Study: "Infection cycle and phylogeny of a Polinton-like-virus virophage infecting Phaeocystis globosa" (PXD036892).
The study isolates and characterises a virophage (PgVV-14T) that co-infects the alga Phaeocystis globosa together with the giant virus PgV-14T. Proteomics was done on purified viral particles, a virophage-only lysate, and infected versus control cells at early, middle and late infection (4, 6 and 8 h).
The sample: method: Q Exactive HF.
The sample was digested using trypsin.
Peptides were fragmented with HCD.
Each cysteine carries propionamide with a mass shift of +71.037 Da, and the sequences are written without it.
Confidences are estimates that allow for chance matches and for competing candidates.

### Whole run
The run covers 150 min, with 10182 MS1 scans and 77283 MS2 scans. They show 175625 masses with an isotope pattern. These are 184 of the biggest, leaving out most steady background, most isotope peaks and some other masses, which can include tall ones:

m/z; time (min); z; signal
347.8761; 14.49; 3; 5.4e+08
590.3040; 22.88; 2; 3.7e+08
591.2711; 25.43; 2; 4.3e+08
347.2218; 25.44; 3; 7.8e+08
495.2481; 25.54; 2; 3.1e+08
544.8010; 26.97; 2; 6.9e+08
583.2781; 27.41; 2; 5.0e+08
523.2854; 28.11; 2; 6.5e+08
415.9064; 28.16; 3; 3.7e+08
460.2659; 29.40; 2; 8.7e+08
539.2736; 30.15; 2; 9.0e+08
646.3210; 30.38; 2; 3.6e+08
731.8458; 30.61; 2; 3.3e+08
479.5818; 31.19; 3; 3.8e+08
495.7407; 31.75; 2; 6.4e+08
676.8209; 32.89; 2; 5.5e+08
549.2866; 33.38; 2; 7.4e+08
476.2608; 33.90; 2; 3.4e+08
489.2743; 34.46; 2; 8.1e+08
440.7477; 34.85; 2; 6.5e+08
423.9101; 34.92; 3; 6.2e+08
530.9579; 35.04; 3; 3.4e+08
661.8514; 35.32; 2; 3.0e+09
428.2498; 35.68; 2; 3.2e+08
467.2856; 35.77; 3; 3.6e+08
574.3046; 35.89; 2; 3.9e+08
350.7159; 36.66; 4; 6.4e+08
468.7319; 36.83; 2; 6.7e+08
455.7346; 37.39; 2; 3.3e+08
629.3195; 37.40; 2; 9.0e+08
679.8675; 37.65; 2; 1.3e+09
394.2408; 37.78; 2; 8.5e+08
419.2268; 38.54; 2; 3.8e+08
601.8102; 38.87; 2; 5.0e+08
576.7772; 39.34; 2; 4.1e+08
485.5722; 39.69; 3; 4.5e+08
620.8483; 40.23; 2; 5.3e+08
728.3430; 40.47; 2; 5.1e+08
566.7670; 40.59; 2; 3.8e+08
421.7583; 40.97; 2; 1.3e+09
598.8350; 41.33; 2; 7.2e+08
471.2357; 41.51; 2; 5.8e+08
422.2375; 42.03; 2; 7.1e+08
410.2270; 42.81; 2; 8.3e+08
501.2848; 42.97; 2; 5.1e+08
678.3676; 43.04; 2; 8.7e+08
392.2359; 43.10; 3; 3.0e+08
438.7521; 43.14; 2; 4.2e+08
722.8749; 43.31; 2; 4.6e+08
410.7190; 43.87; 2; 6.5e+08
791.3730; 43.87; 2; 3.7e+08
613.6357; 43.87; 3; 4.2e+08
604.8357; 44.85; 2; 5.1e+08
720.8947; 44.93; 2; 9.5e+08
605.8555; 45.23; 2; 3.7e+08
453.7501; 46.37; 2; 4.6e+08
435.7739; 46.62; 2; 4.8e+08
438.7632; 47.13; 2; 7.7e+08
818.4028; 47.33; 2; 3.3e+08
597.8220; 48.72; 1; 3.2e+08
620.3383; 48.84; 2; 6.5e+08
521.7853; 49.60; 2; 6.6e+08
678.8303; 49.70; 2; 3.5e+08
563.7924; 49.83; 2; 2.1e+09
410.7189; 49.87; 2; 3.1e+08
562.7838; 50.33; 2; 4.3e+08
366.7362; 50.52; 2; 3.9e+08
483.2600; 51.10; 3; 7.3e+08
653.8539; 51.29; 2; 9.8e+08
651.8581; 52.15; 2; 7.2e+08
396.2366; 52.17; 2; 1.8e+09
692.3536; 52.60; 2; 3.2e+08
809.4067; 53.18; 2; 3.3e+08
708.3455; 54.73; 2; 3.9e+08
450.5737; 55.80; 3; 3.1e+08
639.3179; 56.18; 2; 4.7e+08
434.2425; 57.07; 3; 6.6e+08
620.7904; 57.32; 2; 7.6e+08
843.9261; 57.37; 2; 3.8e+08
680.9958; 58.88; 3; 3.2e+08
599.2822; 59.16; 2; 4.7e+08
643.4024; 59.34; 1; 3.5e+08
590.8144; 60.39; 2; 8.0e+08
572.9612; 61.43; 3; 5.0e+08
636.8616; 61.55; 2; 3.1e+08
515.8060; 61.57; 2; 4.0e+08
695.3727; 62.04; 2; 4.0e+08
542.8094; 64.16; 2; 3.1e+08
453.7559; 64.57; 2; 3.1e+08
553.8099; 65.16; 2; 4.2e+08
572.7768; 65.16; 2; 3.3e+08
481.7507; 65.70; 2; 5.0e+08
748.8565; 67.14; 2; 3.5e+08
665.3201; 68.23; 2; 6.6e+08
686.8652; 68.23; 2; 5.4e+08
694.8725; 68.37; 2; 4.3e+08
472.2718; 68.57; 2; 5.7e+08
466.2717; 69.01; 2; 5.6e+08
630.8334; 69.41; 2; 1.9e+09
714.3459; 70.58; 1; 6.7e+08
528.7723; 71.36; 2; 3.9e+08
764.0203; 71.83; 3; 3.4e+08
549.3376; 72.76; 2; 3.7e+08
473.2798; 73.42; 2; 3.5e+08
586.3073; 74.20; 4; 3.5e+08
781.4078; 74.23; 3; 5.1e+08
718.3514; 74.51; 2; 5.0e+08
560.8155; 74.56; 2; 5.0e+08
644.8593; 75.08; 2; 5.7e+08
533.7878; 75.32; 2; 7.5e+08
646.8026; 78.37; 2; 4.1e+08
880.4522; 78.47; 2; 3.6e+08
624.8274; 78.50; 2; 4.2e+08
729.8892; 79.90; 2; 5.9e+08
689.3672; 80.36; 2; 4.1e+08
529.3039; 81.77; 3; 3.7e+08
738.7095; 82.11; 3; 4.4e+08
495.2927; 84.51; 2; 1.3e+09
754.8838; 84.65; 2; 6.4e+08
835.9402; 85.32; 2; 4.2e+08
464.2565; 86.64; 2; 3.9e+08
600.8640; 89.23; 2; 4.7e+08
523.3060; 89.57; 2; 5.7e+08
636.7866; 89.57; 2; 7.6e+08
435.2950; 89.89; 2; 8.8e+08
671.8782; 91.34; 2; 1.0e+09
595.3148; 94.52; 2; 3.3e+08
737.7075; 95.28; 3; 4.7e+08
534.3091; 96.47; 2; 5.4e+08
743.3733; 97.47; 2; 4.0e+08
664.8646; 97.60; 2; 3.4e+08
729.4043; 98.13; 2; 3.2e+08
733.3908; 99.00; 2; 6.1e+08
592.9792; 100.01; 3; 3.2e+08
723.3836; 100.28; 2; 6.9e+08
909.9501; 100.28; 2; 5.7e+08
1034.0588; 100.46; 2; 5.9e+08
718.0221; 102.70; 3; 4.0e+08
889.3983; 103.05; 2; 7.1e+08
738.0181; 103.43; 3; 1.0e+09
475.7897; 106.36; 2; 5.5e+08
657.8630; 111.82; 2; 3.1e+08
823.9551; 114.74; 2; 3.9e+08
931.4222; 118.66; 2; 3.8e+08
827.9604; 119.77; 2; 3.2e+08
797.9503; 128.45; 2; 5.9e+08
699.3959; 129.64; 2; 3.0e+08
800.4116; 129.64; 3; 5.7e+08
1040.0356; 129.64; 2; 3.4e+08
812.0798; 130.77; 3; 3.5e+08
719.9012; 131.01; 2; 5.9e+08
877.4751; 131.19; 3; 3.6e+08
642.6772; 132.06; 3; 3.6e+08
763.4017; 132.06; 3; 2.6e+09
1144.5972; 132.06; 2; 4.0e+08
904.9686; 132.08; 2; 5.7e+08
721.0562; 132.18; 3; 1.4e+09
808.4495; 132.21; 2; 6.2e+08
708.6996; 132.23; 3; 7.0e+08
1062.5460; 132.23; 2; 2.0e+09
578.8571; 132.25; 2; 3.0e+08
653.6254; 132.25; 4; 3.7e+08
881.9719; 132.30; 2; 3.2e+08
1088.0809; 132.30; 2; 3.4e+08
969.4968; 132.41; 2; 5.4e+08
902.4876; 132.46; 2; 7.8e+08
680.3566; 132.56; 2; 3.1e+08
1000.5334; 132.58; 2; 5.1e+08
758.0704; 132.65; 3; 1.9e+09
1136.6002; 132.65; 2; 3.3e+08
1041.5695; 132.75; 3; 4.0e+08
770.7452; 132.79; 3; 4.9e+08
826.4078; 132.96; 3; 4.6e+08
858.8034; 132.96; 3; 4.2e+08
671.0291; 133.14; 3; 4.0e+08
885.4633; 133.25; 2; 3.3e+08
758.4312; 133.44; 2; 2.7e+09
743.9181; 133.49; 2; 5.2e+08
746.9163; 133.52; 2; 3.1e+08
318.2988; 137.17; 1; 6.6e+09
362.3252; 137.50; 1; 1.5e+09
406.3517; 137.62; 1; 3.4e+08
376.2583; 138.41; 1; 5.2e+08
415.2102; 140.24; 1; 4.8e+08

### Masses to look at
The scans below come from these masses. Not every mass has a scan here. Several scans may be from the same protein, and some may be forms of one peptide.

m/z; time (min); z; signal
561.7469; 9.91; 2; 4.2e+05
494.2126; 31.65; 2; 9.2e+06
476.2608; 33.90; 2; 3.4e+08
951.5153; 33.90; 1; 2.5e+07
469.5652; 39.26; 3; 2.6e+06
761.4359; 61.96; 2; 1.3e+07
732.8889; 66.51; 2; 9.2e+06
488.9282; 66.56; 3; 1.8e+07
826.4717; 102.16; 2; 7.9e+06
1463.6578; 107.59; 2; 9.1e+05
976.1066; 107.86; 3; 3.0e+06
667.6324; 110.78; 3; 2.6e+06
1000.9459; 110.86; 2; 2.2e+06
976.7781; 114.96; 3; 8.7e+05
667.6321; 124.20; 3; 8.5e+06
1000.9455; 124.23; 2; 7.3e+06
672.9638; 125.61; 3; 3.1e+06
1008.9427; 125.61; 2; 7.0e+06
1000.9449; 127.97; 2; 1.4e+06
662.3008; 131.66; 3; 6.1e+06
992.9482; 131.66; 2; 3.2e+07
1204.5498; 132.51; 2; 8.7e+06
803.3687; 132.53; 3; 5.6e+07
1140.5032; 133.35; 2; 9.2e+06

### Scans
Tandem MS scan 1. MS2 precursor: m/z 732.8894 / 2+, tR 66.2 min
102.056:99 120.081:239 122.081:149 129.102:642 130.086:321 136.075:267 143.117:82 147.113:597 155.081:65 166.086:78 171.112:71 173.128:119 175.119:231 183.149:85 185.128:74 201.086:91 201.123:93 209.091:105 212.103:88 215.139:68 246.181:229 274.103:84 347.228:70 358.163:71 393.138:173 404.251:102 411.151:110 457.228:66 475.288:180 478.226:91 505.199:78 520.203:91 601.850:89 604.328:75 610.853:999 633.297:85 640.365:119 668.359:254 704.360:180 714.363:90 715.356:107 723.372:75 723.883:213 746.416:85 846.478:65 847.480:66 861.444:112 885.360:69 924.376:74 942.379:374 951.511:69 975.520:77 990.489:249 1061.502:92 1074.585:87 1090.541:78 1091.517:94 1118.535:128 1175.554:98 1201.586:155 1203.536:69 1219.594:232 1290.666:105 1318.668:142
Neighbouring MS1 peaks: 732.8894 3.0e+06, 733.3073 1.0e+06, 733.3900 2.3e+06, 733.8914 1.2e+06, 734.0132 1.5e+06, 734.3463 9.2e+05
Suggested sequence: EDIRYAIEAGTVK [0.99]
Protein: fructose-bisphosphate aldolase (PANT1444_LOCUS12377, A0A7S0HSB2, Phaeocystis antarctica)
Peak assignments:
147.11: y1
246.18: y2
347.23: y3
404.25: y4
475.29: y5
604.33: y6
951.51: y9
610.85: y11++
668.36: y12++
358.16: b3
861.44: b7
990.49: b8
1118.54: b10
1219.59: b11
1318.67: b12
129.10: y1-H2O
130.09: y1-NH3
601.85: y11-H2O++
1201.59: b11-H2O
102.06: a1
1290.67: a12
723.88: prec-H2O++
173.13: internal TV-CO
185.13: internal AI
201.09: internal EA
201.12: internal TV
136.08: imm. Y

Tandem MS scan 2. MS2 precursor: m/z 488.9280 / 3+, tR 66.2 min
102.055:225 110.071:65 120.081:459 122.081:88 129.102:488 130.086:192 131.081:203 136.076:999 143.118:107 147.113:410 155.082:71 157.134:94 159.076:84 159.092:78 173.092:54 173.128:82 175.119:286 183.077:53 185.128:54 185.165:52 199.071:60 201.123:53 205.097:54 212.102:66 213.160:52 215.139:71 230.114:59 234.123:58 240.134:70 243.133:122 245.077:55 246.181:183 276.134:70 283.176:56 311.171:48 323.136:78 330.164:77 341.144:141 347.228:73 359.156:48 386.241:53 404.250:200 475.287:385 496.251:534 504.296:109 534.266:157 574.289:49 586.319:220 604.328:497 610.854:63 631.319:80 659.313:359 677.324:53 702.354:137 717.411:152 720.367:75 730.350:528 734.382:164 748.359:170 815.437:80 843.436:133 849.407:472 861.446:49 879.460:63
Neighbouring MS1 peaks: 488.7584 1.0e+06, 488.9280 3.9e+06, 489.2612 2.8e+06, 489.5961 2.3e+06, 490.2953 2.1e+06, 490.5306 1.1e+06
The same neutral mass as scan 1, at another charge and at about the same time. The peaks in common include that scan's b7, y1, y2, y3, y4, y5, y6 and y11++.
Suggested sequence: EDIRYAIEAGTVK [0.99]
Protein: fructose-bisphosphate aldolase (PANT1444_LOCUS12377, A0A7S0HSB2, Phaeocystis antarctica)
Peak assignments:
147.11: y1
246.18: y2
347.23: y3
404.25: y4
475.29: y5
604.33: y6
717.41: y7
610.85: y11++
245.08: b2
677.32: b5
748.36: b6
861.45: b7
129.10: y1-H2O
130.09: y1-NH3
386.24: y4-H2O
586.32: y6-H2O
496.25: b4-H2O
659.31: b5-H2O
730.35: b6-H2O
843.44: b7-H2O
102.06: a1
330.16: a3
720.37: a6
131.08: internal GT-CO
157.13: internal AI-CO
159.08: internal GT
173.13: internal TV-CO
185.13: internal AI
201.12: internal TV
212.10: internal AGT-H2O
215.14: internal IE-CO
230.11: internal AGT
243.13: internal IE
359.16: internal EAGT
504.30: internal IRYA
136.08: imm. Y

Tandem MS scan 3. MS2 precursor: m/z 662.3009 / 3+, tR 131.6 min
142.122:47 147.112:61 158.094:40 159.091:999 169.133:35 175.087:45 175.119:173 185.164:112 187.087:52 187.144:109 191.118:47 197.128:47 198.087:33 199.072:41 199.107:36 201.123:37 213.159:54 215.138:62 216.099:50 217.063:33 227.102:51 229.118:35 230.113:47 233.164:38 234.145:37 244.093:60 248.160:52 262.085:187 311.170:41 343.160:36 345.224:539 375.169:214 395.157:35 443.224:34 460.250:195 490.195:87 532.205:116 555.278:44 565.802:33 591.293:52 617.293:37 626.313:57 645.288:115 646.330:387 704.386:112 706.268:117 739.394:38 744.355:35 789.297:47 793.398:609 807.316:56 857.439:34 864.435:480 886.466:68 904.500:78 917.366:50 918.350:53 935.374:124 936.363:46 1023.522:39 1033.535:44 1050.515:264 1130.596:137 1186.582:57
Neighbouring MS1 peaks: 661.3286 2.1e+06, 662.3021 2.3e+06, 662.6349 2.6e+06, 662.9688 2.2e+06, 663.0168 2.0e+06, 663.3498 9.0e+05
Suggested sequence: M[Oxidation]NIDTDTQWAFWDGLR [0.99]
Protein: fructose-bisphosphate aldolase (PANT1444_LOCUS12377, A0A7S0HSB2, Phaeocystis antarctica)
Peak assignments:
175.12: y1
345.22: y3
460.25: y4
646.33: y5
793.40: y6
864.44: y7
1050.52: y8
262.09: b2
375.17: b3
490.20: b4
706.27: b6
807.32: b7
935.37: b8
158.09: y1-NH3
443.22: y4-NH3
198.09: b2-CH4SO
311.17: b3-CH4SO
917.37: b8-H2O
918.35: b8-NH3
201.12: internal ID-CO
229.12: internal ID
230.11: internal TQ
343.16: internal NID
159.09: imm. W

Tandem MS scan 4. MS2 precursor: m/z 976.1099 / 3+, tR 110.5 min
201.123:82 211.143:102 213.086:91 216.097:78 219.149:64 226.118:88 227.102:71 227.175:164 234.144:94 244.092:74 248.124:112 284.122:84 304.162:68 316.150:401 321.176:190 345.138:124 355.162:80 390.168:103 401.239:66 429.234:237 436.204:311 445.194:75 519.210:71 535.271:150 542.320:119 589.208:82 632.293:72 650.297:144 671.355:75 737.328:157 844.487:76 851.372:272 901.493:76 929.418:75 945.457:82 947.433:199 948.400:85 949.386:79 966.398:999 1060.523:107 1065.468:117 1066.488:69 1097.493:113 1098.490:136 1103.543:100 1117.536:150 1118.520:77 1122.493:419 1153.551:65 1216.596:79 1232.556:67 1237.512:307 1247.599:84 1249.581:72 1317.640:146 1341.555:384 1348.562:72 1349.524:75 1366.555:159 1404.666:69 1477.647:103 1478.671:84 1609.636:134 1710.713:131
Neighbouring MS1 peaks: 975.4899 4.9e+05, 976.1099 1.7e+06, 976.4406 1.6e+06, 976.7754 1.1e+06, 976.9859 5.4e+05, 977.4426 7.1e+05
Suggested sequence: SDILLEM[Oxidation]ELGVTGGEEDGVDNSDVDSSK [0.90]
Protein: fructose-bisphosphate aldolase (PANT1444_LOCUS12377, A0A7S0HSB2, Phaeocystis antarctica)
Peak assignments:
234.14: y2
321.18: y3
436.20: y4
535.27: y5
650.30: y6
737.33: y7
851.37: y8
966.40: y9
1065.47: y10
1122.49: y11
1237.51: y12
1366.56: y13
1609.64: y16
316.15: b3
429.23: b4
542.32: b5
671.36: b6
947.43: b8
1060.52: b9
1117.54: b10
1216.60: b11
1317.64: b12
632.29: y6-H2O
1349.52: y13-NH3
929.42: b8-H2O
401.24: a4
201.12: internal VT
216.10: internal TGG
227.18: internal IL
244.09: internal GGE
345.14: internal TGGE
390.17: internal LEM[Oxidation]
519.21: internal LEM[Oxidation]E

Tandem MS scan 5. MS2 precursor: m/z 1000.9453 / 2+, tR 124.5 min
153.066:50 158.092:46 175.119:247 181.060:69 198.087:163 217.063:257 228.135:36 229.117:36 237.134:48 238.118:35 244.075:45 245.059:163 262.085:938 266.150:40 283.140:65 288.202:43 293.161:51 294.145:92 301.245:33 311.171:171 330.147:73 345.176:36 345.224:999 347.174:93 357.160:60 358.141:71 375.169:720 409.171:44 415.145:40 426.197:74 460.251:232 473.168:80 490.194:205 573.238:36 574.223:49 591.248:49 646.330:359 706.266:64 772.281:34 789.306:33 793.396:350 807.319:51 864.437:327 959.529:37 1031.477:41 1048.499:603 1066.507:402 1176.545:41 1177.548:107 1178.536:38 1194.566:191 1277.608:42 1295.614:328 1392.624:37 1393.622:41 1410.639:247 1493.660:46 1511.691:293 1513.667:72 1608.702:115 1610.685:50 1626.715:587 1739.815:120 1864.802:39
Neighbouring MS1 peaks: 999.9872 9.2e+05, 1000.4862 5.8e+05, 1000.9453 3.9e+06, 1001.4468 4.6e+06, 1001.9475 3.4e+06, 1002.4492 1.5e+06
Compared with scan 3, the neutral mass is about 16.00 Da heavier. The peaks in common include that scan's b6, b7, y1, y3, y4, y5, y6 and y7. Moved by the same mass: that scan's y8 to 1066.51.
Suggested sequence: M[Oxidation]NIDTDTQW[Oxidation]AFWDGLR [0.90]
Protein: fructose-bisphosphate aldolase (PANT1444_LOCUS12377, A0A7S0HSB2, Phaeocystis antarctica)
Peak assignments:
175.12: y1
288.20: y2
345.22: y3
460.25: y4
646.33: y5
793.40: y6
864.44: y7
1066.51: y8
1194.57: y9
1295.61: y10
1410.64: y11
1511.69: y12
1626.72: y13
1739.82: y14
262.09: b2
375.17: b3
490.19: b4
591.25: b5
706.27: b6
807.32: b7
158.09: y1-NH3
1048.50: y8-H2O
1176.55: y9-H2O
1177.55: y9-NH3
1277.61: y10-H2O
1392.62: y11-H2O
1393.62: y11-NH3
1608.70: y13-H2O
198.09: b2-CH4SO
244.08: b2-H2O
245.06: b2-NH3
311.17: b3-CH4SO
357.16: b3-H2O
358.14: b3-NH3
426.20: b4-CH4SO
473.17: b4-NH3
573.24: b5-H2O
574.22: b5-NH3
789.31: b7-H2O
347.17: a3
228.14: internal NI
229.12: internal ID

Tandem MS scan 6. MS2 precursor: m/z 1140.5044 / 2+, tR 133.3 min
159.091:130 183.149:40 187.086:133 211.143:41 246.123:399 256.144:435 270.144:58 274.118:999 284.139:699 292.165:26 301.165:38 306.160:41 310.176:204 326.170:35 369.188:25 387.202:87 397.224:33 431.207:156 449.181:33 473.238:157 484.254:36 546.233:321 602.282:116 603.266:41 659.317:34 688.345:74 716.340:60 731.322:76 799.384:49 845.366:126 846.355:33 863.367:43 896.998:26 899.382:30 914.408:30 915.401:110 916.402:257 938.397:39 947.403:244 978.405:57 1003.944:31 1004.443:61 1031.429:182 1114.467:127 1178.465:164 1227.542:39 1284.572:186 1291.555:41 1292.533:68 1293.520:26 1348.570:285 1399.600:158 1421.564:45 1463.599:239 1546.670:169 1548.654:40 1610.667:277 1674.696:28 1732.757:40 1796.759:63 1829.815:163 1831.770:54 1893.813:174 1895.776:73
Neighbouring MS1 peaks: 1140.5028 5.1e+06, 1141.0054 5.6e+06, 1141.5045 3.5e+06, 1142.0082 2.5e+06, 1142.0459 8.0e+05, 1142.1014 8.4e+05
Suggested sequence: SWLPWFDGLM[Dioxidation]DANEEYFK [0.35]
Protein: fructose-bisphosphate aldolase (PANT1444_LOCUS12377, A0A7S0HSB2, Phaeocystis antarctica), if the peptide is right
Peak assignments:
1178.47: y9
1291.56: y10
1348.57: y11
1463.60: y12
1610.67: y13
1796.76: y14
1893.81: y15
947.40: y15++
1003.94: y16++
274.12: b2
387.20: b3
484.25: b4
938.40: y15-H2O++
369.19: b3-H2O
799.38: b6-H2O
1548.65: b13-NH3
246.12: a2
183.15: internal LP-CO
211.14: internal LP
256.14: internal PW-CO
284.14: internal PW
397.22: internal WLP
431.21: internal PWF
449.18: internal WFD
546.23: internal PWFD
716.34: internal PWFDGL
159.09: imm. W
1004.44: y16++ isotope

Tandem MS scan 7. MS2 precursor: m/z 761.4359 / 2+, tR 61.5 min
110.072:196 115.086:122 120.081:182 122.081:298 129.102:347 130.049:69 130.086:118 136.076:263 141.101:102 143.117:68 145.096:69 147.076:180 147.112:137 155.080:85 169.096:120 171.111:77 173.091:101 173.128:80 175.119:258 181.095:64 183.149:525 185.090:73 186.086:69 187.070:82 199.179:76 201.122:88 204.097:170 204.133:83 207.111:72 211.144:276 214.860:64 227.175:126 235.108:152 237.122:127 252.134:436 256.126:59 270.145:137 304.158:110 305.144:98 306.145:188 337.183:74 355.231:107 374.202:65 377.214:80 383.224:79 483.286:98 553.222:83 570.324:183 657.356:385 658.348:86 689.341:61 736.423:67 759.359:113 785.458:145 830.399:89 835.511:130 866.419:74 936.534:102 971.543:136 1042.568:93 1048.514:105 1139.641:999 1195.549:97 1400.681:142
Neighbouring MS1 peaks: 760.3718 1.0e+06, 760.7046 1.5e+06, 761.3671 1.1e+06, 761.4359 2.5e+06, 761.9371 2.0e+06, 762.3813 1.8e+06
Suggested sequence: ATPLPASVKPGVVTGQ [0.99]
Protein: fructose-bisphosphate aldolase (PANT1444_LOCUS12377, A0A7S0HSB2, Phaeocystis antarctica)
Peak assignments:
147.08: y1
204.10: y2
305.14: y3
657.36: y7
785.46: y8
971.54: y10
1139.64: y12
570.32: y12++
173.09: b2
270.15: b3
383.22: b4
130.05: y1-NH3
186.09: y2-H2O
187.07: y2-NH3
155.08: b2-H2O
252.13: b3-H2O
145.10: a2

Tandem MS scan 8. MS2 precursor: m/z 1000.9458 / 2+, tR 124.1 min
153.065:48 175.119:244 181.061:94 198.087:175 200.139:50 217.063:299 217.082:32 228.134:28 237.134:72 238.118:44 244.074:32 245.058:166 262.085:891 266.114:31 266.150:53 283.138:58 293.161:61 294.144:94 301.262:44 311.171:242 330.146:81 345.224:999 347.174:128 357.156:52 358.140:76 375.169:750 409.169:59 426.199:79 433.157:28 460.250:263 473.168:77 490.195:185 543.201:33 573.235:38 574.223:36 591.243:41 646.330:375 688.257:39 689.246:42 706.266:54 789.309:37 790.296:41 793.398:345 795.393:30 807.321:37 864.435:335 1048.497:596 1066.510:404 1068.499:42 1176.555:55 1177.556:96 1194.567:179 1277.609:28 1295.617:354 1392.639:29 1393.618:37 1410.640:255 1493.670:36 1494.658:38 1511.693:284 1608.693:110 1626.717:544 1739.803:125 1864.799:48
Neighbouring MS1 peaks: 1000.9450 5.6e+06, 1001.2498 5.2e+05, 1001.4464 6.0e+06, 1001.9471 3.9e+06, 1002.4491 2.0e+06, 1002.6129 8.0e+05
The same precursor as scan 5 and at about the same time. The peaks in common include that scan's y7, y8, y9, y10, y11, y12, y13 and y14.
Suggested sequence: M[Oxidation]NIDTDTQW[Oxidation]AFWDGLR [0.90]
Protein: fructose-bisphosphate aldolase (PANT1444_LOCUS12377, A0A7S0HSB2, Phaeocystis antarctica)
Peak assignments:
175.12: y1
345.22: y3
460.25: y4
646.33: y5
793.40: y6
864.44: y7
1066.51: y8
1194.57: y9
1295.62: y10
1410.64: y11
1511.69: y12
1626.72: y13
1739.80: y14
262.09: b2
375.17: b3
490.20: b4
591.24: b5
706.27: b6
807.32: b7
1048.50: y8-H2O
1176.56: y9-H2O
1277.61: y10-H2O
1392.64: y11-H2O
1393.62: y11-NH3
1493.67: y12-H2O
1494.66: y12-NH3
1608.69: y13-H2O
198.09: b2-CH4SO
244.07: b2-H2O
245.06: b2-NH3
311.17: b3-CH4SO
357.16: b3-H2O
358.14: b3-NH3
426.20: b4-CH4SO
473.17: b4-NH3
573.24: b5-H2O
574.22: b5-NH3
688.26: b6-H2O
689.25: b6-NH3
789.31: b7-H2O
790.30: b7-NH3
347.17: a3
200.14: internal NI-CO
217.08: internal DT
228.13: internal NI
433.16: internal DTDT

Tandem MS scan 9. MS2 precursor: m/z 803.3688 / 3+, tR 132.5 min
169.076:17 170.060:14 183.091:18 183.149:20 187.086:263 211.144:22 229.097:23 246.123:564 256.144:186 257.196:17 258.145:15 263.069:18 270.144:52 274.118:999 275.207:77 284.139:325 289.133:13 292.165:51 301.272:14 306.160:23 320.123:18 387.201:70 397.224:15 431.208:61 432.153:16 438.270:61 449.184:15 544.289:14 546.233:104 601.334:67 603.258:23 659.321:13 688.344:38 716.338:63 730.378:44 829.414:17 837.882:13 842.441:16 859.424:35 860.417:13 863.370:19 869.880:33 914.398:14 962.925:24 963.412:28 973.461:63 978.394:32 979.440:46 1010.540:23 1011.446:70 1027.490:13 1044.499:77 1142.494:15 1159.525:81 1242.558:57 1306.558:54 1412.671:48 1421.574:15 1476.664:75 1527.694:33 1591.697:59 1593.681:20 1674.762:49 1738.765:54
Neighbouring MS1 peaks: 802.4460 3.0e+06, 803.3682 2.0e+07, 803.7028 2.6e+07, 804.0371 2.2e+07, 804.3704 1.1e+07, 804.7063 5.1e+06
Suggested sequence: SWLPWFDGLM[Dioxidation]DANEEYFKK [0.35]
Protein: fructose-bisphosphate aldolase (PANT1444_LOCUS12377, A0A7S0HSB2, Phaeocystis antarctica), if the peptide is right
Peak assignments:
275.21: y2
1306.56: y10
1476.66: y12
1591.70: y13
1738.77: y14
869.88: y14++
962.93: y15++
1011.45: y16++
274.12: b2
387.20: b3
257.20: y2-H2O
246.12: a2
183.15: internal LP-CO
211.14: internal LP
256.14: internal PW-CO
284.14: internal PW
320.12: internal FDG
397.22: internal WLP
431.21: internal PWF
449.18: internal WFD
544.29: internal LPWF
546.23: internal PWFD
603.26: internal PWFDG
716.34: internal PWFDGL

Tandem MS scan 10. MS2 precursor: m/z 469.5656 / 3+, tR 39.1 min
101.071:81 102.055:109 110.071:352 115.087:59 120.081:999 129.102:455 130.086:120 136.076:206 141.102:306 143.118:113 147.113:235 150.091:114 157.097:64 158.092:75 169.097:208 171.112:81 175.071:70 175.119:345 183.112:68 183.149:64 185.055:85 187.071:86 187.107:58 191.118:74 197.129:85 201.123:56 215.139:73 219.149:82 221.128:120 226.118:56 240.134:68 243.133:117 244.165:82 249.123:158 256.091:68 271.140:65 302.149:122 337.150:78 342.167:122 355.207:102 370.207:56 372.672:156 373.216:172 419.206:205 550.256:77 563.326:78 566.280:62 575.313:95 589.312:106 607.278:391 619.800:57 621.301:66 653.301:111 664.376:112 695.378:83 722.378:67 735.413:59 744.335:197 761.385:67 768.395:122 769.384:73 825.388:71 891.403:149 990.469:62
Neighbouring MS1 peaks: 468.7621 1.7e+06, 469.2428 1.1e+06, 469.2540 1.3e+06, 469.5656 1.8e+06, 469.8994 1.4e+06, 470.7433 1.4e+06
Suggested sequence: PATFVFHGGSGSSR [0.99]
Protein: fructose-bisphosphate aldolase (PANT1444_LOCUS12377, A0A7S0HSB2, Phaeocystis antarctica)
Peak assignments:
175.12: y1
550.26: y6
607.28: y7
744.34: y8
372.67: y8++
891.40: y9
990.47: y10
619.80: y12++
169.10: b2
158.09: y1-NH3
141.10: a2
110.07: imm. H
120.08: imm. F

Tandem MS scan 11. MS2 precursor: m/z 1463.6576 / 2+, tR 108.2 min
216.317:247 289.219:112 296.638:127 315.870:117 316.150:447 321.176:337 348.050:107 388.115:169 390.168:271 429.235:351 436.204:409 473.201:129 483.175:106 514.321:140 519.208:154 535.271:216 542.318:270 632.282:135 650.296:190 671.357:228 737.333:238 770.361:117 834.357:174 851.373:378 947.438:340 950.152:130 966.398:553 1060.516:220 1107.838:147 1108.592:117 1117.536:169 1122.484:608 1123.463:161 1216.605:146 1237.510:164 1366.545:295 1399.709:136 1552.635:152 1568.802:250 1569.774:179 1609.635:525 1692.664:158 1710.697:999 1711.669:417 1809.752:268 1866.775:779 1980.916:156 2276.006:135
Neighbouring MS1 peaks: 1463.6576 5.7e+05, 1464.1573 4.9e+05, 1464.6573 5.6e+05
Same neutral mass as scan 4, in a different charge state, but 2 min earlier. Recurring here: scan 4's y6, y7, y8, y9, y11, y12, y13 and y16.
Suggested sequence: SDILLEM[Oxidation]ELGVTGGEEDGVDNSDVDSSK [0.99]
Protein: fructose-bisphosphate aldolase (PANT1444_LOCUS12377, A0A7S0HSB2, Phaeocystis antarctica)
Peak assignments:
321.18: y3
436.20: y4
535.27: y5
650.30: y6
737.33: y7
851.37: y8
966.40: y9
1122.48: y11
1237.51: y12
1366.55: y13
1552.64: y15
1609.64: y16
1710.70: y17
1809.75: y18
1866.78: y19
316.15: b3
429.24: b4
542.32: b5
671.36: b6
947.44: b8
1060.52: b9
1117.54: b10
1216.61: b11
632.28: y6-H2O
834.36: y8-NH3
1692.66: y17-H2O
514.32: a5
390.17: internal LEM[Oxidation]
519.21: internal LEM[Oxidation]E

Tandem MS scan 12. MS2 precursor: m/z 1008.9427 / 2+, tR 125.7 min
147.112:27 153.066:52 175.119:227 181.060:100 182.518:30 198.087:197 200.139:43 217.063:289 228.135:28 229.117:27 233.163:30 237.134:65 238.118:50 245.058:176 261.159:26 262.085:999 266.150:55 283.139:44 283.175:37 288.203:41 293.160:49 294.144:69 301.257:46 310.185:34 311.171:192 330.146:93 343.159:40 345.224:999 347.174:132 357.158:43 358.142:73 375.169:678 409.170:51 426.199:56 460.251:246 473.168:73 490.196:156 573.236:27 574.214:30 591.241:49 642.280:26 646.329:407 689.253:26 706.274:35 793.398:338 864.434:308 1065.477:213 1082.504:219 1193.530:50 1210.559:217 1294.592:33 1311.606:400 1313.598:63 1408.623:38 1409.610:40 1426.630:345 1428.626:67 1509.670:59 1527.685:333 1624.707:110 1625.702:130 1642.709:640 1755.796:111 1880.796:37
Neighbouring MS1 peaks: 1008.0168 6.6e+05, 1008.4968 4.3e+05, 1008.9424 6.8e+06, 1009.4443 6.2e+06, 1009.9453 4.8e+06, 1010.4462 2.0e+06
Relative to scan 8, the neutral mass is about 15.99 Da heavier. The peaks in common include scan 8's b5, b6, y1, y3, y4, y5, y6 and y7. Moved by the same mass: scan 8's y8 to 1082.50, y9 to 1210.56, y10 to 1311.61, y11 to 1426.63, y12 to 1527.69.
Suggested sequence: M[Oxidation]NIDTDTQW[Dioxidation]AFWDGLR [0.90]
Protein: fructose-bisphosphate aldolase (PANT1444_LOCUS12377, A0A7S0HSB2, Phaeocystis antarctica)
Peak assignments:
175.12: y1
288.20: y2
345.22: y3
460.25: y4
646.33: y5
793.40: y6
864.43: y7
1082.50: y8
1210.56: y9
1311.61: y10
1426.63: y11
1527.69: y12
1642.71: y13
1755.80: y14
262.09: b2
375.17: b3
490.20: b4
591.24: b5
706.27: b6
1065.48: y8-NH3
1193.53: y9-NH3
1294.59: y10-NH3
1408.62: y11-H2O
1409.61: y11-NH3
1509.67: y12-H2O
1624.71: y13-H2O
198.09: b2-CH4SO
245.06: b2-NH3
311.17: b3-CH4SO
357.16: b3-H2O
358.14: b3-NH3
426.20: b4-CH4SO
473.17: b4-NH3
573.24: b5-H2O
574.21: b5-NH3
347.17: a3
200.14: internal NI-CO
228.14: internal NI
229.12: internal ID
343.16: internal NID
1625.70: y13-H2O isotope

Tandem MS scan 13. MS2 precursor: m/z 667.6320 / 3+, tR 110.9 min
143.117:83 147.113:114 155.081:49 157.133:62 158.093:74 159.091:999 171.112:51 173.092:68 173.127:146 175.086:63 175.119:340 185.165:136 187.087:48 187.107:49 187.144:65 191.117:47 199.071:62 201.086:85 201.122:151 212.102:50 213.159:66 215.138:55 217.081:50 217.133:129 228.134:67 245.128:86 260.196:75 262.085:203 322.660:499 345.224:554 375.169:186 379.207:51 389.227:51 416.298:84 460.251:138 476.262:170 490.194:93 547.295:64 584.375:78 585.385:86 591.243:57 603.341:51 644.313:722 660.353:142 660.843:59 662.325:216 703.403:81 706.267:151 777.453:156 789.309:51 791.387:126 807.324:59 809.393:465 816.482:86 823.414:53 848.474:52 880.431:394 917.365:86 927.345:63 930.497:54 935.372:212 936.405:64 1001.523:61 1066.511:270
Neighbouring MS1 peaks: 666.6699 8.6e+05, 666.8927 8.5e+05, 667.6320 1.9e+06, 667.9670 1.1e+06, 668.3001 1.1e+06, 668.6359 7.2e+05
The same neutral mass as scan 5, at another charge, but 14 min earlier. A modification may sit on another residue here, which would move the fragments between the two sites. Shared peaks include that scan's b4, b5, b6, b7, y1, y3, y4 and y8.
Suggested sequence: M[Oxidation]NIDTDTQWAFW[Oxidation]DGLR [0.90]
Protein: fructose-bisphosphate aldolase (PANT1444_LOCUS12377, A0A7S0HSB2, Phaeocystis antarctica)
Peak assignments:
175.12: y1
345.22: y3
460.25: y4
662.33: y5
809.39: y6
880.43: y7
1066.51: y8
262.09: b2
375.17: b3
490.19: b4
591.24: b5
706.27: b6
807.32: b7
935.37: b8
158.09: y1-NH3
644.31: y5-H2O
322.66: y5-H2O++
791.39: y6-H2O
789.31: b7-H2O
917.37: b8-H2O
143.12: internal GL-CO
171.11: internal GL
199.07: internal DT-H2O
217.08: internal DT
228.13: internal NI
159.09: imm. W

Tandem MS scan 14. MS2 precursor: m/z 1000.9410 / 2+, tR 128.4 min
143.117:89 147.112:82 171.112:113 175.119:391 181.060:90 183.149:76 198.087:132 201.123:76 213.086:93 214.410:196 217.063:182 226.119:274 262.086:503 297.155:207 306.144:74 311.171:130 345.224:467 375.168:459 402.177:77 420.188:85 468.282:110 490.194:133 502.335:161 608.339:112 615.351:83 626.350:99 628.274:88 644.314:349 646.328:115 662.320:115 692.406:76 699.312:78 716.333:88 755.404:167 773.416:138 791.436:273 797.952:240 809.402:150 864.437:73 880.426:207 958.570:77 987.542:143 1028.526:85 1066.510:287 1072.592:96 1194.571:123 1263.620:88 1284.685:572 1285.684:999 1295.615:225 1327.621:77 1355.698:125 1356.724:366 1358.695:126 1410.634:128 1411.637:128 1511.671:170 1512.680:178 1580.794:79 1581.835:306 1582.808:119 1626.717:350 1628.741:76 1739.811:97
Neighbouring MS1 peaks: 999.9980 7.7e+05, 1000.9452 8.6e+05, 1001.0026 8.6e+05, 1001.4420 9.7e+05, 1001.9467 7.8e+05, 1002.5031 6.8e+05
The same neutral mass as scan 13, at another charge, but 17 min later. Shared peaks include scan 13's b3, b4, y1, y3, y5, y6, y7 and y8.
Suggested sequence: M[Oxidation]NIDTDTQWAFW[Oxidation]DGLR [0.70]
Protein: fructose-bisphosphate aldolase (PANT1444_LOCUS12377, A0A7S0HSB2, Phaeocystis antarctica), if the peptide is right
Peak assignments:
175.12: y1
345.22: y3
662.32: y5
809.40: y6
880.43: y7
1066.51: y8
1194.57: y9
1295.62: y10
1410.63: y11
1511.67: y12
1626.72: y13
1739.81: y14
262.09: b2
375.17: b3
490.19: b4
644.31: y5-H2O
198.09: b2-CH4SO
311.17: b3-CH4SO
1411.64: y11 isotope
1512.68: y12 isotope

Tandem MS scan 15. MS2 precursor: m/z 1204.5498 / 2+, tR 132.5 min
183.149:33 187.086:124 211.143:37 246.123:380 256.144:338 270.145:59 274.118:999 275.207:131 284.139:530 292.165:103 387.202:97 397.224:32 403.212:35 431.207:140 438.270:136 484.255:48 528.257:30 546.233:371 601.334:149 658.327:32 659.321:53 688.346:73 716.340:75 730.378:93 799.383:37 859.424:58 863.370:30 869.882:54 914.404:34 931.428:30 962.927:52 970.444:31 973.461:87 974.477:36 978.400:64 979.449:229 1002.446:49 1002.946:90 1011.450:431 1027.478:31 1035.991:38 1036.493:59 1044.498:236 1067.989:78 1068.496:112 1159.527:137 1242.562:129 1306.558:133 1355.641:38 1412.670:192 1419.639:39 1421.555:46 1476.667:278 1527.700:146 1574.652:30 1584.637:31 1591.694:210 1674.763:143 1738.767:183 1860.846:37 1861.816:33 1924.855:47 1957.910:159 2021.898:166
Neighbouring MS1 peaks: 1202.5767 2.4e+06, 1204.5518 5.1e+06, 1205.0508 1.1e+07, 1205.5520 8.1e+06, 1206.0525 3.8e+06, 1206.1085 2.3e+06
Suggested sequence: SWLPWFDGLM[Dioxidation]DANEEYFKK [0.85]
Protein: fructose-bisphosphate aldolase (PANT1444_LOCUS12377, A0A7S0HSB2, Phaeocystis antarctica)
Peak assignments:
275.21: y2
1306.56: y10
1419.64: y11
1476.67: y12
1591.69: y13
1738.77: y14
869.88: y14++
1924.86: y15
962.93: y15++
2021.90: y16
1011.45: y16++
1067.99: y17++
274.12: b2
387.20: b3
484.26: b4
1574.65: y13-NH3
1002.45: y16-H2O++
1002.95: y16-NH3++
799.38: b6-H2O
246.12: a2
183.15: internal LP-CO
211.14: internal LP
256.14: internal PW-CO
284.14: internal PW
397.22: internal WLP
431.21: internal PWF
546.23: internal PWFD
716.34: internal PWFDGL
1068.50: y17++ isotope

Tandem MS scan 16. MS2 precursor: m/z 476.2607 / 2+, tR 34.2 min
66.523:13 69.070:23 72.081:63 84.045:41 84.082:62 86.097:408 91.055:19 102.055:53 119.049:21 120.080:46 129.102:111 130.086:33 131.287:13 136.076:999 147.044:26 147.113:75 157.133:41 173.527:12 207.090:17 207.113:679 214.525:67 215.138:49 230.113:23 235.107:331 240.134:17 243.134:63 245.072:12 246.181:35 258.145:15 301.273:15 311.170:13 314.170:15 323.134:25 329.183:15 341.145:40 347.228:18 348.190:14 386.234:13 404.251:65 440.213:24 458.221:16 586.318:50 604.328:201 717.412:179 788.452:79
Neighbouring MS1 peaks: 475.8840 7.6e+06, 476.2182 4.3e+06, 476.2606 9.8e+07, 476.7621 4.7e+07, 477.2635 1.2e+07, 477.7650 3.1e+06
Compared with scan 2, the neutral mass is about 513.26 Da lighter. Recurring here: that scan's y1, y2, y3, y4, y6 and y7. Moved by the same mass: that scan's b6 to 235.11 (b2 here), b7 to 348.19 (b3 here).
Suggested sequence: YAIEAGTVK [0.99]
Protein: fructose-bisphosphate aldolase (PANT1444_LOCUS12377, A0A7S0HSB2, Phaeocystis antarctica)
Peak assignments:
147.11: y1
246.18: y2
347.23: y3
404.25: y4
604.33: y6
717.41: y7
788.45: y8
235.11: b2
348.19: b3
129.10: y1-H2O
130.09: y1-NH3
586.32: y6-H2O
207.11: a2
215.14: internal IE-CO
230.11: internal AGT
240.13: internal GTV-H2O
243.13: internal IE
258.15: internal GTV
314.17: internal AIE
329.18: internal AGTV
72.08: imm. V
84.05: imm. E-H2O
84.08: imm. K-NH3
86.10: imm. L/I
102.06: imm. E
136.08: imm. Y

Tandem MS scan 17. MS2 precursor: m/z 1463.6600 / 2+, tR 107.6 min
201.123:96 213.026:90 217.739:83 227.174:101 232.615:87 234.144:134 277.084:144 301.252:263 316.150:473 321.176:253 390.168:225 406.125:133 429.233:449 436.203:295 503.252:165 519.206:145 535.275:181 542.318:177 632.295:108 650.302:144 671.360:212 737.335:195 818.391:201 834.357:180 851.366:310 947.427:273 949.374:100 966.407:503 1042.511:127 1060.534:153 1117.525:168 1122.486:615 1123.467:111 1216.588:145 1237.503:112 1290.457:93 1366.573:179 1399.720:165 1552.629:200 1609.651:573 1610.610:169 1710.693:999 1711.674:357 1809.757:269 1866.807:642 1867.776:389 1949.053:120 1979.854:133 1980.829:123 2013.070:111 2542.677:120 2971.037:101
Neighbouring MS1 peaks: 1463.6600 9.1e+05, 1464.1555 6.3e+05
The same neutral mass as scan 4, in a different charge state, but 3 min earlier. Shared peaks include scan 4's y6, y7, y8, y9, y11, y12, y13 and y16.
Suggested sequence: SDILLEM[Oxidation]ELGVTGGEEDGVDNSDVDSSK [0.99]
Protein: fructose-bisphosphate aldolase (PANT1444_LOCUS12377, A0A7S0HSB2, Phaeocystis antarctica)
Peak assignments:
234.14: y2
321.18: y3
436.20: y4
535.28: y5
650.30: y6
737.34: y7
851.37: y8
966.41: y9
1122.49: y11
1237.50: y12
1366.57: y13
1552.63: y15
1609.65: y16
1710.69: y17
1809.76: y18
1866.81: y19
1979.85: y20
316.15: b3
429.23: b4
542.32: b5
671.36: b6
818.39: b7
947.43: b8
1060.53: b9
1117.53: b10
632.30: y6-H2O
834.36: y8-NH3
949.37: y9-NH3
1042.51: b9-H2O
201.12: internal VT
227.17: internal IL
277.08: internal EM[Oxidation]
390.17: internal LEM[Oxidation]
406.13: internal EM[Oxidation]E
503.25: internal LLEM[Oxidation]

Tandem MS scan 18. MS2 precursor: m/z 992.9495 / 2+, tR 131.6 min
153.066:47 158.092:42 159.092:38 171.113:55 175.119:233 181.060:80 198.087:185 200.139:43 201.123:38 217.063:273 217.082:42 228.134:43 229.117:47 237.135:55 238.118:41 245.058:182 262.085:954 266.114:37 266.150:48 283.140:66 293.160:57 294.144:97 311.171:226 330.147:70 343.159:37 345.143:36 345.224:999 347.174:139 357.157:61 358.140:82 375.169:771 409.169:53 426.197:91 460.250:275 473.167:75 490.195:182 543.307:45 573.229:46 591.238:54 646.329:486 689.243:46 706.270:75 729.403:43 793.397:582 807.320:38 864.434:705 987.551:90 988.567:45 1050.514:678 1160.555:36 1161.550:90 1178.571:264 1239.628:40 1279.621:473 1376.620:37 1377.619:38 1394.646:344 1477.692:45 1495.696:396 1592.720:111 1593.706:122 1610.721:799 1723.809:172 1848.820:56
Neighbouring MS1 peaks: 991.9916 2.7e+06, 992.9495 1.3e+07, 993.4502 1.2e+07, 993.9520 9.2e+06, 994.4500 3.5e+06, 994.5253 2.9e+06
Same neutral mass as scan 3, at another charge and at about the same time. The peaks in common include that scan's b7, y1, y3, y4, y5, y6, y7 and y8.
Suggested sequence: M[Oxidation]NIDTDTQWAFWDGLR [0.99]
Protein: fructose-bisphosphate aldolase (PANT1444_LOCUS12377, A0A7S0HSB2, Phaeocystis antarctica)
Peak assignments:
175.12: y1
345.22: y3
460.25: y4
646.33: y5
793.40: y6
864.43: y7
1050.51: y8
1178.57: y9
1279.62: y10
1394.65: y11
1495.70: y12
1610.72: y13
1723.81: y14
262.09: b2
375.17: b3
490.20: b4
591.24: b5
706.27: b6
807.32: b7
158.09: y1-NH3
1160.56: y9-H2O
1161.55: y9-NH3
1377.62: y11-NH3
1477.69: y12-H2O
1592.72: y13-H2O
1593.71: y13-NH3
198.09: b2-CH4SO
245.06: b2-NH3
311.17: b3-CH4SO
357.16: b3-H2O
358.14: b3-NH3
426.20: b4-CH4SO
473.17: b4-NH3
573.23: b5-H2O
689.24: b6-NH3
347.17: a3
171.11: internal GL
200.14: internal NI-CO
201.12: internal ID-CO
217.08: internal DT
228.13: internal NI
229.12: internal ID
343.16: internal NID
345.14: internal DTQ
159.09: imm. W

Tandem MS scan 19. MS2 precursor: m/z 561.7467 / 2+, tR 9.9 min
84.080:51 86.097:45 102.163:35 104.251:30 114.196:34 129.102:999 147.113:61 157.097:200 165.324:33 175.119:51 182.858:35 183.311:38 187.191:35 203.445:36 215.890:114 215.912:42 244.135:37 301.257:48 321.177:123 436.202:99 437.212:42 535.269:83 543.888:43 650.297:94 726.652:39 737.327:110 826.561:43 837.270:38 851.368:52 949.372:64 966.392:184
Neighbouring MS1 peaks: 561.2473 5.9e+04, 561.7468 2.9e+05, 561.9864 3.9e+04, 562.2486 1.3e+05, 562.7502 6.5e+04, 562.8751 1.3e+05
Compared with scan 11, the neutral mass is about 1803.82 Da lighter. The peaks in common include scan 11's y3, y4, y5, y6, y7, y8 and y9.
Suggested sequence: GVDNSDVDSSK [0.99]
Protein: fructose-bisphosphate aldolase (PANT1444_LOCUS12377, A0A7S0HSB2, Phaeocystis antarctica)
Peak assignments:
147.11: y1
321.18: y3
436.20: y4
535.27: y5
650.30: y6
737.33: y7
851.37: y8
966.39: y9
157.10: b2
949.37: y9-NH3
129.10: a2
84.08: imm. K-NH3

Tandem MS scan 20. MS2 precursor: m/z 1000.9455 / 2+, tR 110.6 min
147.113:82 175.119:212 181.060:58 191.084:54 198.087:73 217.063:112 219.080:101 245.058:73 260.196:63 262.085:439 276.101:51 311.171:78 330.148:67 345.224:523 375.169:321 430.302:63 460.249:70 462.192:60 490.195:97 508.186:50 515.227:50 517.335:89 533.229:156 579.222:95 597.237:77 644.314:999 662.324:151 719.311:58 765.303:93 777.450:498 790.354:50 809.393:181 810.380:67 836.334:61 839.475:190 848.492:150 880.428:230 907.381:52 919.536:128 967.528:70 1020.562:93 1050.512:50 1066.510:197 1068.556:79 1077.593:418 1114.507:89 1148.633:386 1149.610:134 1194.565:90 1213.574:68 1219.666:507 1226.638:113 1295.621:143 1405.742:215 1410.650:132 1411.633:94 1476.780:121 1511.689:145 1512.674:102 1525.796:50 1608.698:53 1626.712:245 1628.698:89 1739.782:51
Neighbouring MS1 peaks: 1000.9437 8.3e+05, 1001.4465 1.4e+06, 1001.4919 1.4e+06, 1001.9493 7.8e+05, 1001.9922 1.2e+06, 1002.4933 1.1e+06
The same precursor as scan 5, but 14 min earlier. A modification may sit on another residue here, which would move the fragments between the two sites. The peaks in common include scan 5's y3, y4, y8, y9, y10, y11, y12 and y13.
Suggested sequence: M[Oxidation]NIDTDTQWAFW[Oxidation]DGLR [0.90]
Protein: fructose-bisphosphate aldolase (PANT1444_LOCUS12377, A0A7S0HSB2, Phaeocystis antarctica)
Peak assignments:
175.12: y1
345.22: y3
460.25: y4
662.32: y5
809.39: y6
880.43: y7
1066.51: y8
1194.57: y9
1295.62: y10
1410.65: y11
1511.69: y12
1626.71: y13
262.09: b2
375.17: b3
490.20: b4
644.31: y5-H2O
1608.70: y13-H2O
198.09: b2-CH4SO
245.06: b2-NH3
311.17: b3-CH4SO

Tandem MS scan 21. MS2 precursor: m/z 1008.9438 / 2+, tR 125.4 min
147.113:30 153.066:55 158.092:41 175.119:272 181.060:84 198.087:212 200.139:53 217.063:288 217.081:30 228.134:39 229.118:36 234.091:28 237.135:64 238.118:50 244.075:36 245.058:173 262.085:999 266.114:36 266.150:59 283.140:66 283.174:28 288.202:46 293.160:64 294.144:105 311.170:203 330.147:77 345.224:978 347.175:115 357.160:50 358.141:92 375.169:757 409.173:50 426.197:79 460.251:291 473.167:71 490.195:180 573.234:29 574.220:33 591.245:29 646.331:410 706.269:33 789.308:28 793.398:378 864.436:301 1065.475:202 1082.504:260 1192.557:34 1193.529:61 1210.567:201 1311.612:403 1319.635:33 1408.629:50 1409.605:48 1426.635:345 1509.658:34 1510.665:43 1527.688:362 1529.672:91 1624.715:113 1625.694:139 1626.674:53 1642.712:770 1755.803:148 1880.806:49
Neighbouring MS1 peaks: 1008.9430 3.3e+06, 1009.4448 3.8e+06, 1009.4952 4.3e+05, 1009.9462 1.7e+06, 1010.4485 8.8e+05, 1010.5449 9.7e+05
Same precursor as scan 12 and at about the same time. The peaks in common include scan 12's y7, y8, y9, y10, y11, y12, y13 and y14.
Suggested sequence: M[Oxidation]NIDTDTQW[Dioxidation]AFWDGLR [0.90]
Protein: fructose-bisphosphate aldolase (PANT1444_LOCUS12377, A0A7S0HSB2, Phaeocystis antarctica)
Peak assignments:
175.12: y1
288.20: y2
345.22: y3
460.25: y4
646.33: y5
793.40: y6
864.44: y7
1082.50: y8
1210.57: y9
1311.61: y10
1426.64: y11
1527.69: y12
1642.71: y13
1755.80: y14
262.09: b2
375.17: b3
490.20: b4
591.25: b5
706.27: b6
158.09: y1-NH3
1065.48: y8-NH3
1192.56: y9-H2O
1193.53: y9-NH3
1408.63: y11-H2O
1409.61: y11-NH3
1510.67: y12-NH3
1625.69: y13-NH3
198.09: b2-CH4SO
244.08: b2-H2O
245.06: b2-NH3
311.17: b3-CH4SO
357.16: b3-H2O
358.14: b3-NH3
426.20: b4-CH4SO
473.17: b4-NH3
573.23: b5-H2O
574.22: b5-NH3
789.31: b7-H2O
234.09: a2
347.18: a3
200.14: internal NI-CO
217.08: internal DT
228.13: internal NI
229.12: internal ID

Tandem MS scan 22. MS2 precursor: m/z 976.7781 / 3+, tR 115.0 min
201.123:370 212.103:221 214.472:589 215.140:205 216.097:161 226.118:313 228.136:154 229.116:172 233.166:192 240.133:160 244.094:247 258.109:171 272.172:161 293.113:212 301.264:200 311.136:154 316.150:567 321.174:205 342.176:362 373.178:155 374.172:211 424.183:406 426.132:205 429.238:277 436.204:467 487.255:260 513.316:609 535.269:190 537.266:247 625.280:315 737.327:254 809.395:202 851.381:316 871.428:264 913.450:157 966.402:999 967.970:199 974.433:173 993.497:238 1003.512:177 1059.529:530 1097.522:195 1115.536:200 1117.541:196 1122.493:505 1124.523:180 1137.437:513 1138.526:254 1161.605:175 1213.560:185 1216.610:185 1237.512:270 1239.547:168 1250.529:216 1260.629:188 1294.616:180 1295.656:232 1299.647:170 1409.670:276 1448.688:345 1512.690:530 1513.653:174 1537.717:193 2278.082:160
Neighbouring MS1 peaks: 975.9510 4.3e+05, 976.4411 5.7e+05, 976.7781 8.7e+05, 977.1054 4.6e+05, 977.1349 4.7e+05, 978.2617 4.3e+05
Suggested sequence: SDILLEM[Oxidation]ELGVTGGEEDGVDNSDVDSSK isolated at M+2 [0.90]
Protein: fructose-bisphosphate aldolase (PANT1444_LOCUS12377, A0A7S0HSB2, Phaeocystis antarctica)
Peak assignments:
321.17: y3
436.20: y4
535.27: y5
737.33: y7
851.38: y8
966.40: y9
1122.49: y11
1237.51: y12
316.15: b3
429.24: b4
1117.54: b10
1216.61: b11
1299.65: b12-H2O
216.10: internal TGG
244.09: internal GGE

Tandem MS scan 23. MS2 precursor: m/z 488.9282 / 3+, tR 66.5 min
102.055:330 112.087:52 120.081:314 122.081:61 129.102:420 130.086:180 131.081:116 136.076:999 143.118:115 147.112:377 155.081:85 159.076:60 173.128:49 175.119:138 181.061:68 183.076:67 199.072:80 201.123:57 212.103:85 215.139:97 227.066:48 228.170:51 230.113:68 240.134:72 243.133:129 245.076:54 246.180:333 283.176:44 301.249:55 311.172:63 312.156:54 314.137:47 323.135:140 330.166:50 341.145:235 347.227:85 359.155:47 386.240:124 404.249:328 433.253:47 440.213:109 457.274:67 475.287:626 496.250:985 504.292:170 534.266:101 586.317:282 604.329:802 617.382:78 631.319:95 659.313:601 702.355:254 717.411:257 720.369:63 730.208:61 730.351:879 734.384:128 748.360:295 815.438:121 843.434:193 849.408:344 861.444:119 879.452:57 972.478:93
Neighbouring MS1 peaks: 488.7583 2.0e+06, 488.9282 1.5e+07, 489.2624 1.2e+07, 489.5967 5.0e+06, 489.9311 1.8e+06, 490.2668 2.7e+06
The same precursor as scan 2 and at about the same time. Recurring here: scan 2's b7, y1, y2, y3, y4, y5, y6 and y7.
Suggested sequence: EDIRYAIEAGTVK [0.99]
Protein: fructose-bisphosphate aldolase (PANT1444_LOCUS12377, A0A7S0HSB2, Phaeocystis antarctica)
Peak assignments:
147.11: y1
246.18: y2
347.23: y3
404.25: y4
475.29: y5
604.33: y6
717.41: y7
245.08: b2
748.36: b6
861.44: b7
129.10: y1-H2O
130.09: y1-NH3
228.17: y2-H2O
386.24: y4-H2O
457.27: y5-H2O
586.32: y6-H2O
227.07: b2-H2O
496.25: b4-H2O
659.31: b5-H2O
730.35: b6-H2O
843.43: b7-H2O
972.48: b8-H2O
102.06: a1
330.17: a3
720.37: a6
131.08: internal GT-CO
159.08: internal GT
173.13: internal TV-CO
201.12: internal TV
212.10: internal AGT-H2O
215.14: internal IE-CO
230.11: internal AGT
243.13: internal IE
359.16: internal EAGT
433.25: internal IRY
504.29: internal IRYA
112.09: imm. R-NH3
136.08: imm. Y

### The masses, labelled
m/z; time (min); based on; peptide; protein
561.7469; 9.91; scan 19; GVDNSDVDSSK; fructose-bisphosphate aldolase (A0A7S0HSB2)
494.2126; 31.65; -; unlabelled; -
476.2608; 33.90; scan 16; YAIEAGTVK; fructose-bisphosphate aldolase (A0A7S0HSB2)
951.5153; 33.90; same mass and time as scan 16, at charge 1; YAIEAGTVK; fructose-bisphosphate aldolase (A0A7S0HSB2)
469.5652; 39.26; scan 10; PATFVFHGGSGSSR; fructose-bisphosphate aldolase (A0A7S0HSB2)
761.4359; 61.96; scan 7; ATPLPASVKPGVVTGQ; fructose-bisphosphate aldolase (A0A7S0HSB2)
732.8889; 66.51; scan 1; EDIRYAIEAGTVK; fructose-bisphosphate aldolase (A0A7S0HSB2)
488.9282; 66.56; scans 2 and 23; EDIRYAIEAGTVK; fructose-bisphosphate aldolase (A0A7S0HSB2)
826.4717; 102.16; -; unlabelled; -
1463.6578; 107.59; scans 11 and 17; SDILLEM[Oxidation]ELGVTGGEEDGVDNSDVDSSK; fructose-bisphosphate aldolase (A0A7S0HSB2)
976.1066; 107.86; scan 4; SDILLEM[Oxidation]ELGVTGGEEDGVDNSDVDSSK; fructose-bisphosphate aldolase (A0A7S0HSB2)
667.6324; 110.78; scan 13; M[Oxidation]NIDTDTQWAFW[Oxidation]DGLR; fructose-bisphosphate aldolase (A0A7S0HSB2)
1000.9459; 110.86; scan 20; M[Oxidation]NIDTDTQWAFW[Oxidation]DGLR; fructose-bisphosphate aldolase (A0A7S0HSB2)
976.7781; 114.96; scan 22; SDILLEM[Oxidation]ELGVTGGEEDGVDNSDVDSSK isolated at M+2; fructose-bisphosphate aldolase (A0A7S0HSB2)
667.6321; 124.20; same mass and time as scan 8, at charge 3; M[Oxidation]NIDTDTQW[Oxidation]AFWDGLR; fructose-bisphosphate aldolase (A0A7S0HSB2)
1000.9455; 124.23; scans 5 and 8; M[Oxidation]NIDTDTQW[Oxidation]AFWDGLR; fructose-bisphosphate aldolase (A0A7S0HSB2)
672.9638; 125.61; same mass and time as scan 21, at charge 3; M[Oxidation]NIDTDTQW[Dioxidation]AFWDGLR; fructose-bisphosphate aldolase (A0A7S0HSB2)
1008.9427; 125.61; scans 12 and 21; M[Oxidation]NIDTDTQW[Dioxidation]AFWDGLR; fructose-bisphosphate aldolase (A0A7S0HSB2)
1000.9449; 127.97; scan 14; M[Oxidation]NIDTDTQWAFW[Oxidation]DGLR (uncertain); fructose-bisphosphate aldolase (A0A7S0HSB2), if the peptide is right
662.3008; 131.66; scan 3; M[Oxidation]NIDTDTQWAFWDGLR; fructose-bisphosphate aldolase (A0A7S0HSB2)
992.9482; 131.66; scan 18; M[Oxidation]NIDTDTQWAFWDGLR; fructose-bisphosphate aldolase (A0A7S0HSB2)
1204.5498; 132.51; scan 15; SWLPWFDGLM[Dioxidation]DANEEYFKK; fructose-bisphosphate aldolase (A0A7S0HSB2)
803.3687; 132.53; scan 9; SWLPWFDGLM[Dioxidation]DANEEYFKK (only a guess); fructose-bisphosphate aldolase (A0A7S0HSB2), if the peptide is right
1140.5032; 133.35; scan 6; SWLPWFDGLM[Dioxidation]DANEEYFK (only a guess); fructose-bisphosphate aldolase (A0A7S0HSB2), if the peptide is right

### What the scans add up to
- Scans 1, 2, 3, 4, 5, 7, 8, 10, 11, 12, 13, 15, 16, 17, 18, 19, 20, 21, 22 and 23: 8 peptides of fructose-bisphosphate aldolase (PANT1444_LOCUS12377, A0A7S0HSB2, Phaeocystis antarctica). These scans cover residues 35-50, 148-166, 201-228 and 294-336 of its 394 residues. Scans 6, 9 and 14 may belong here too.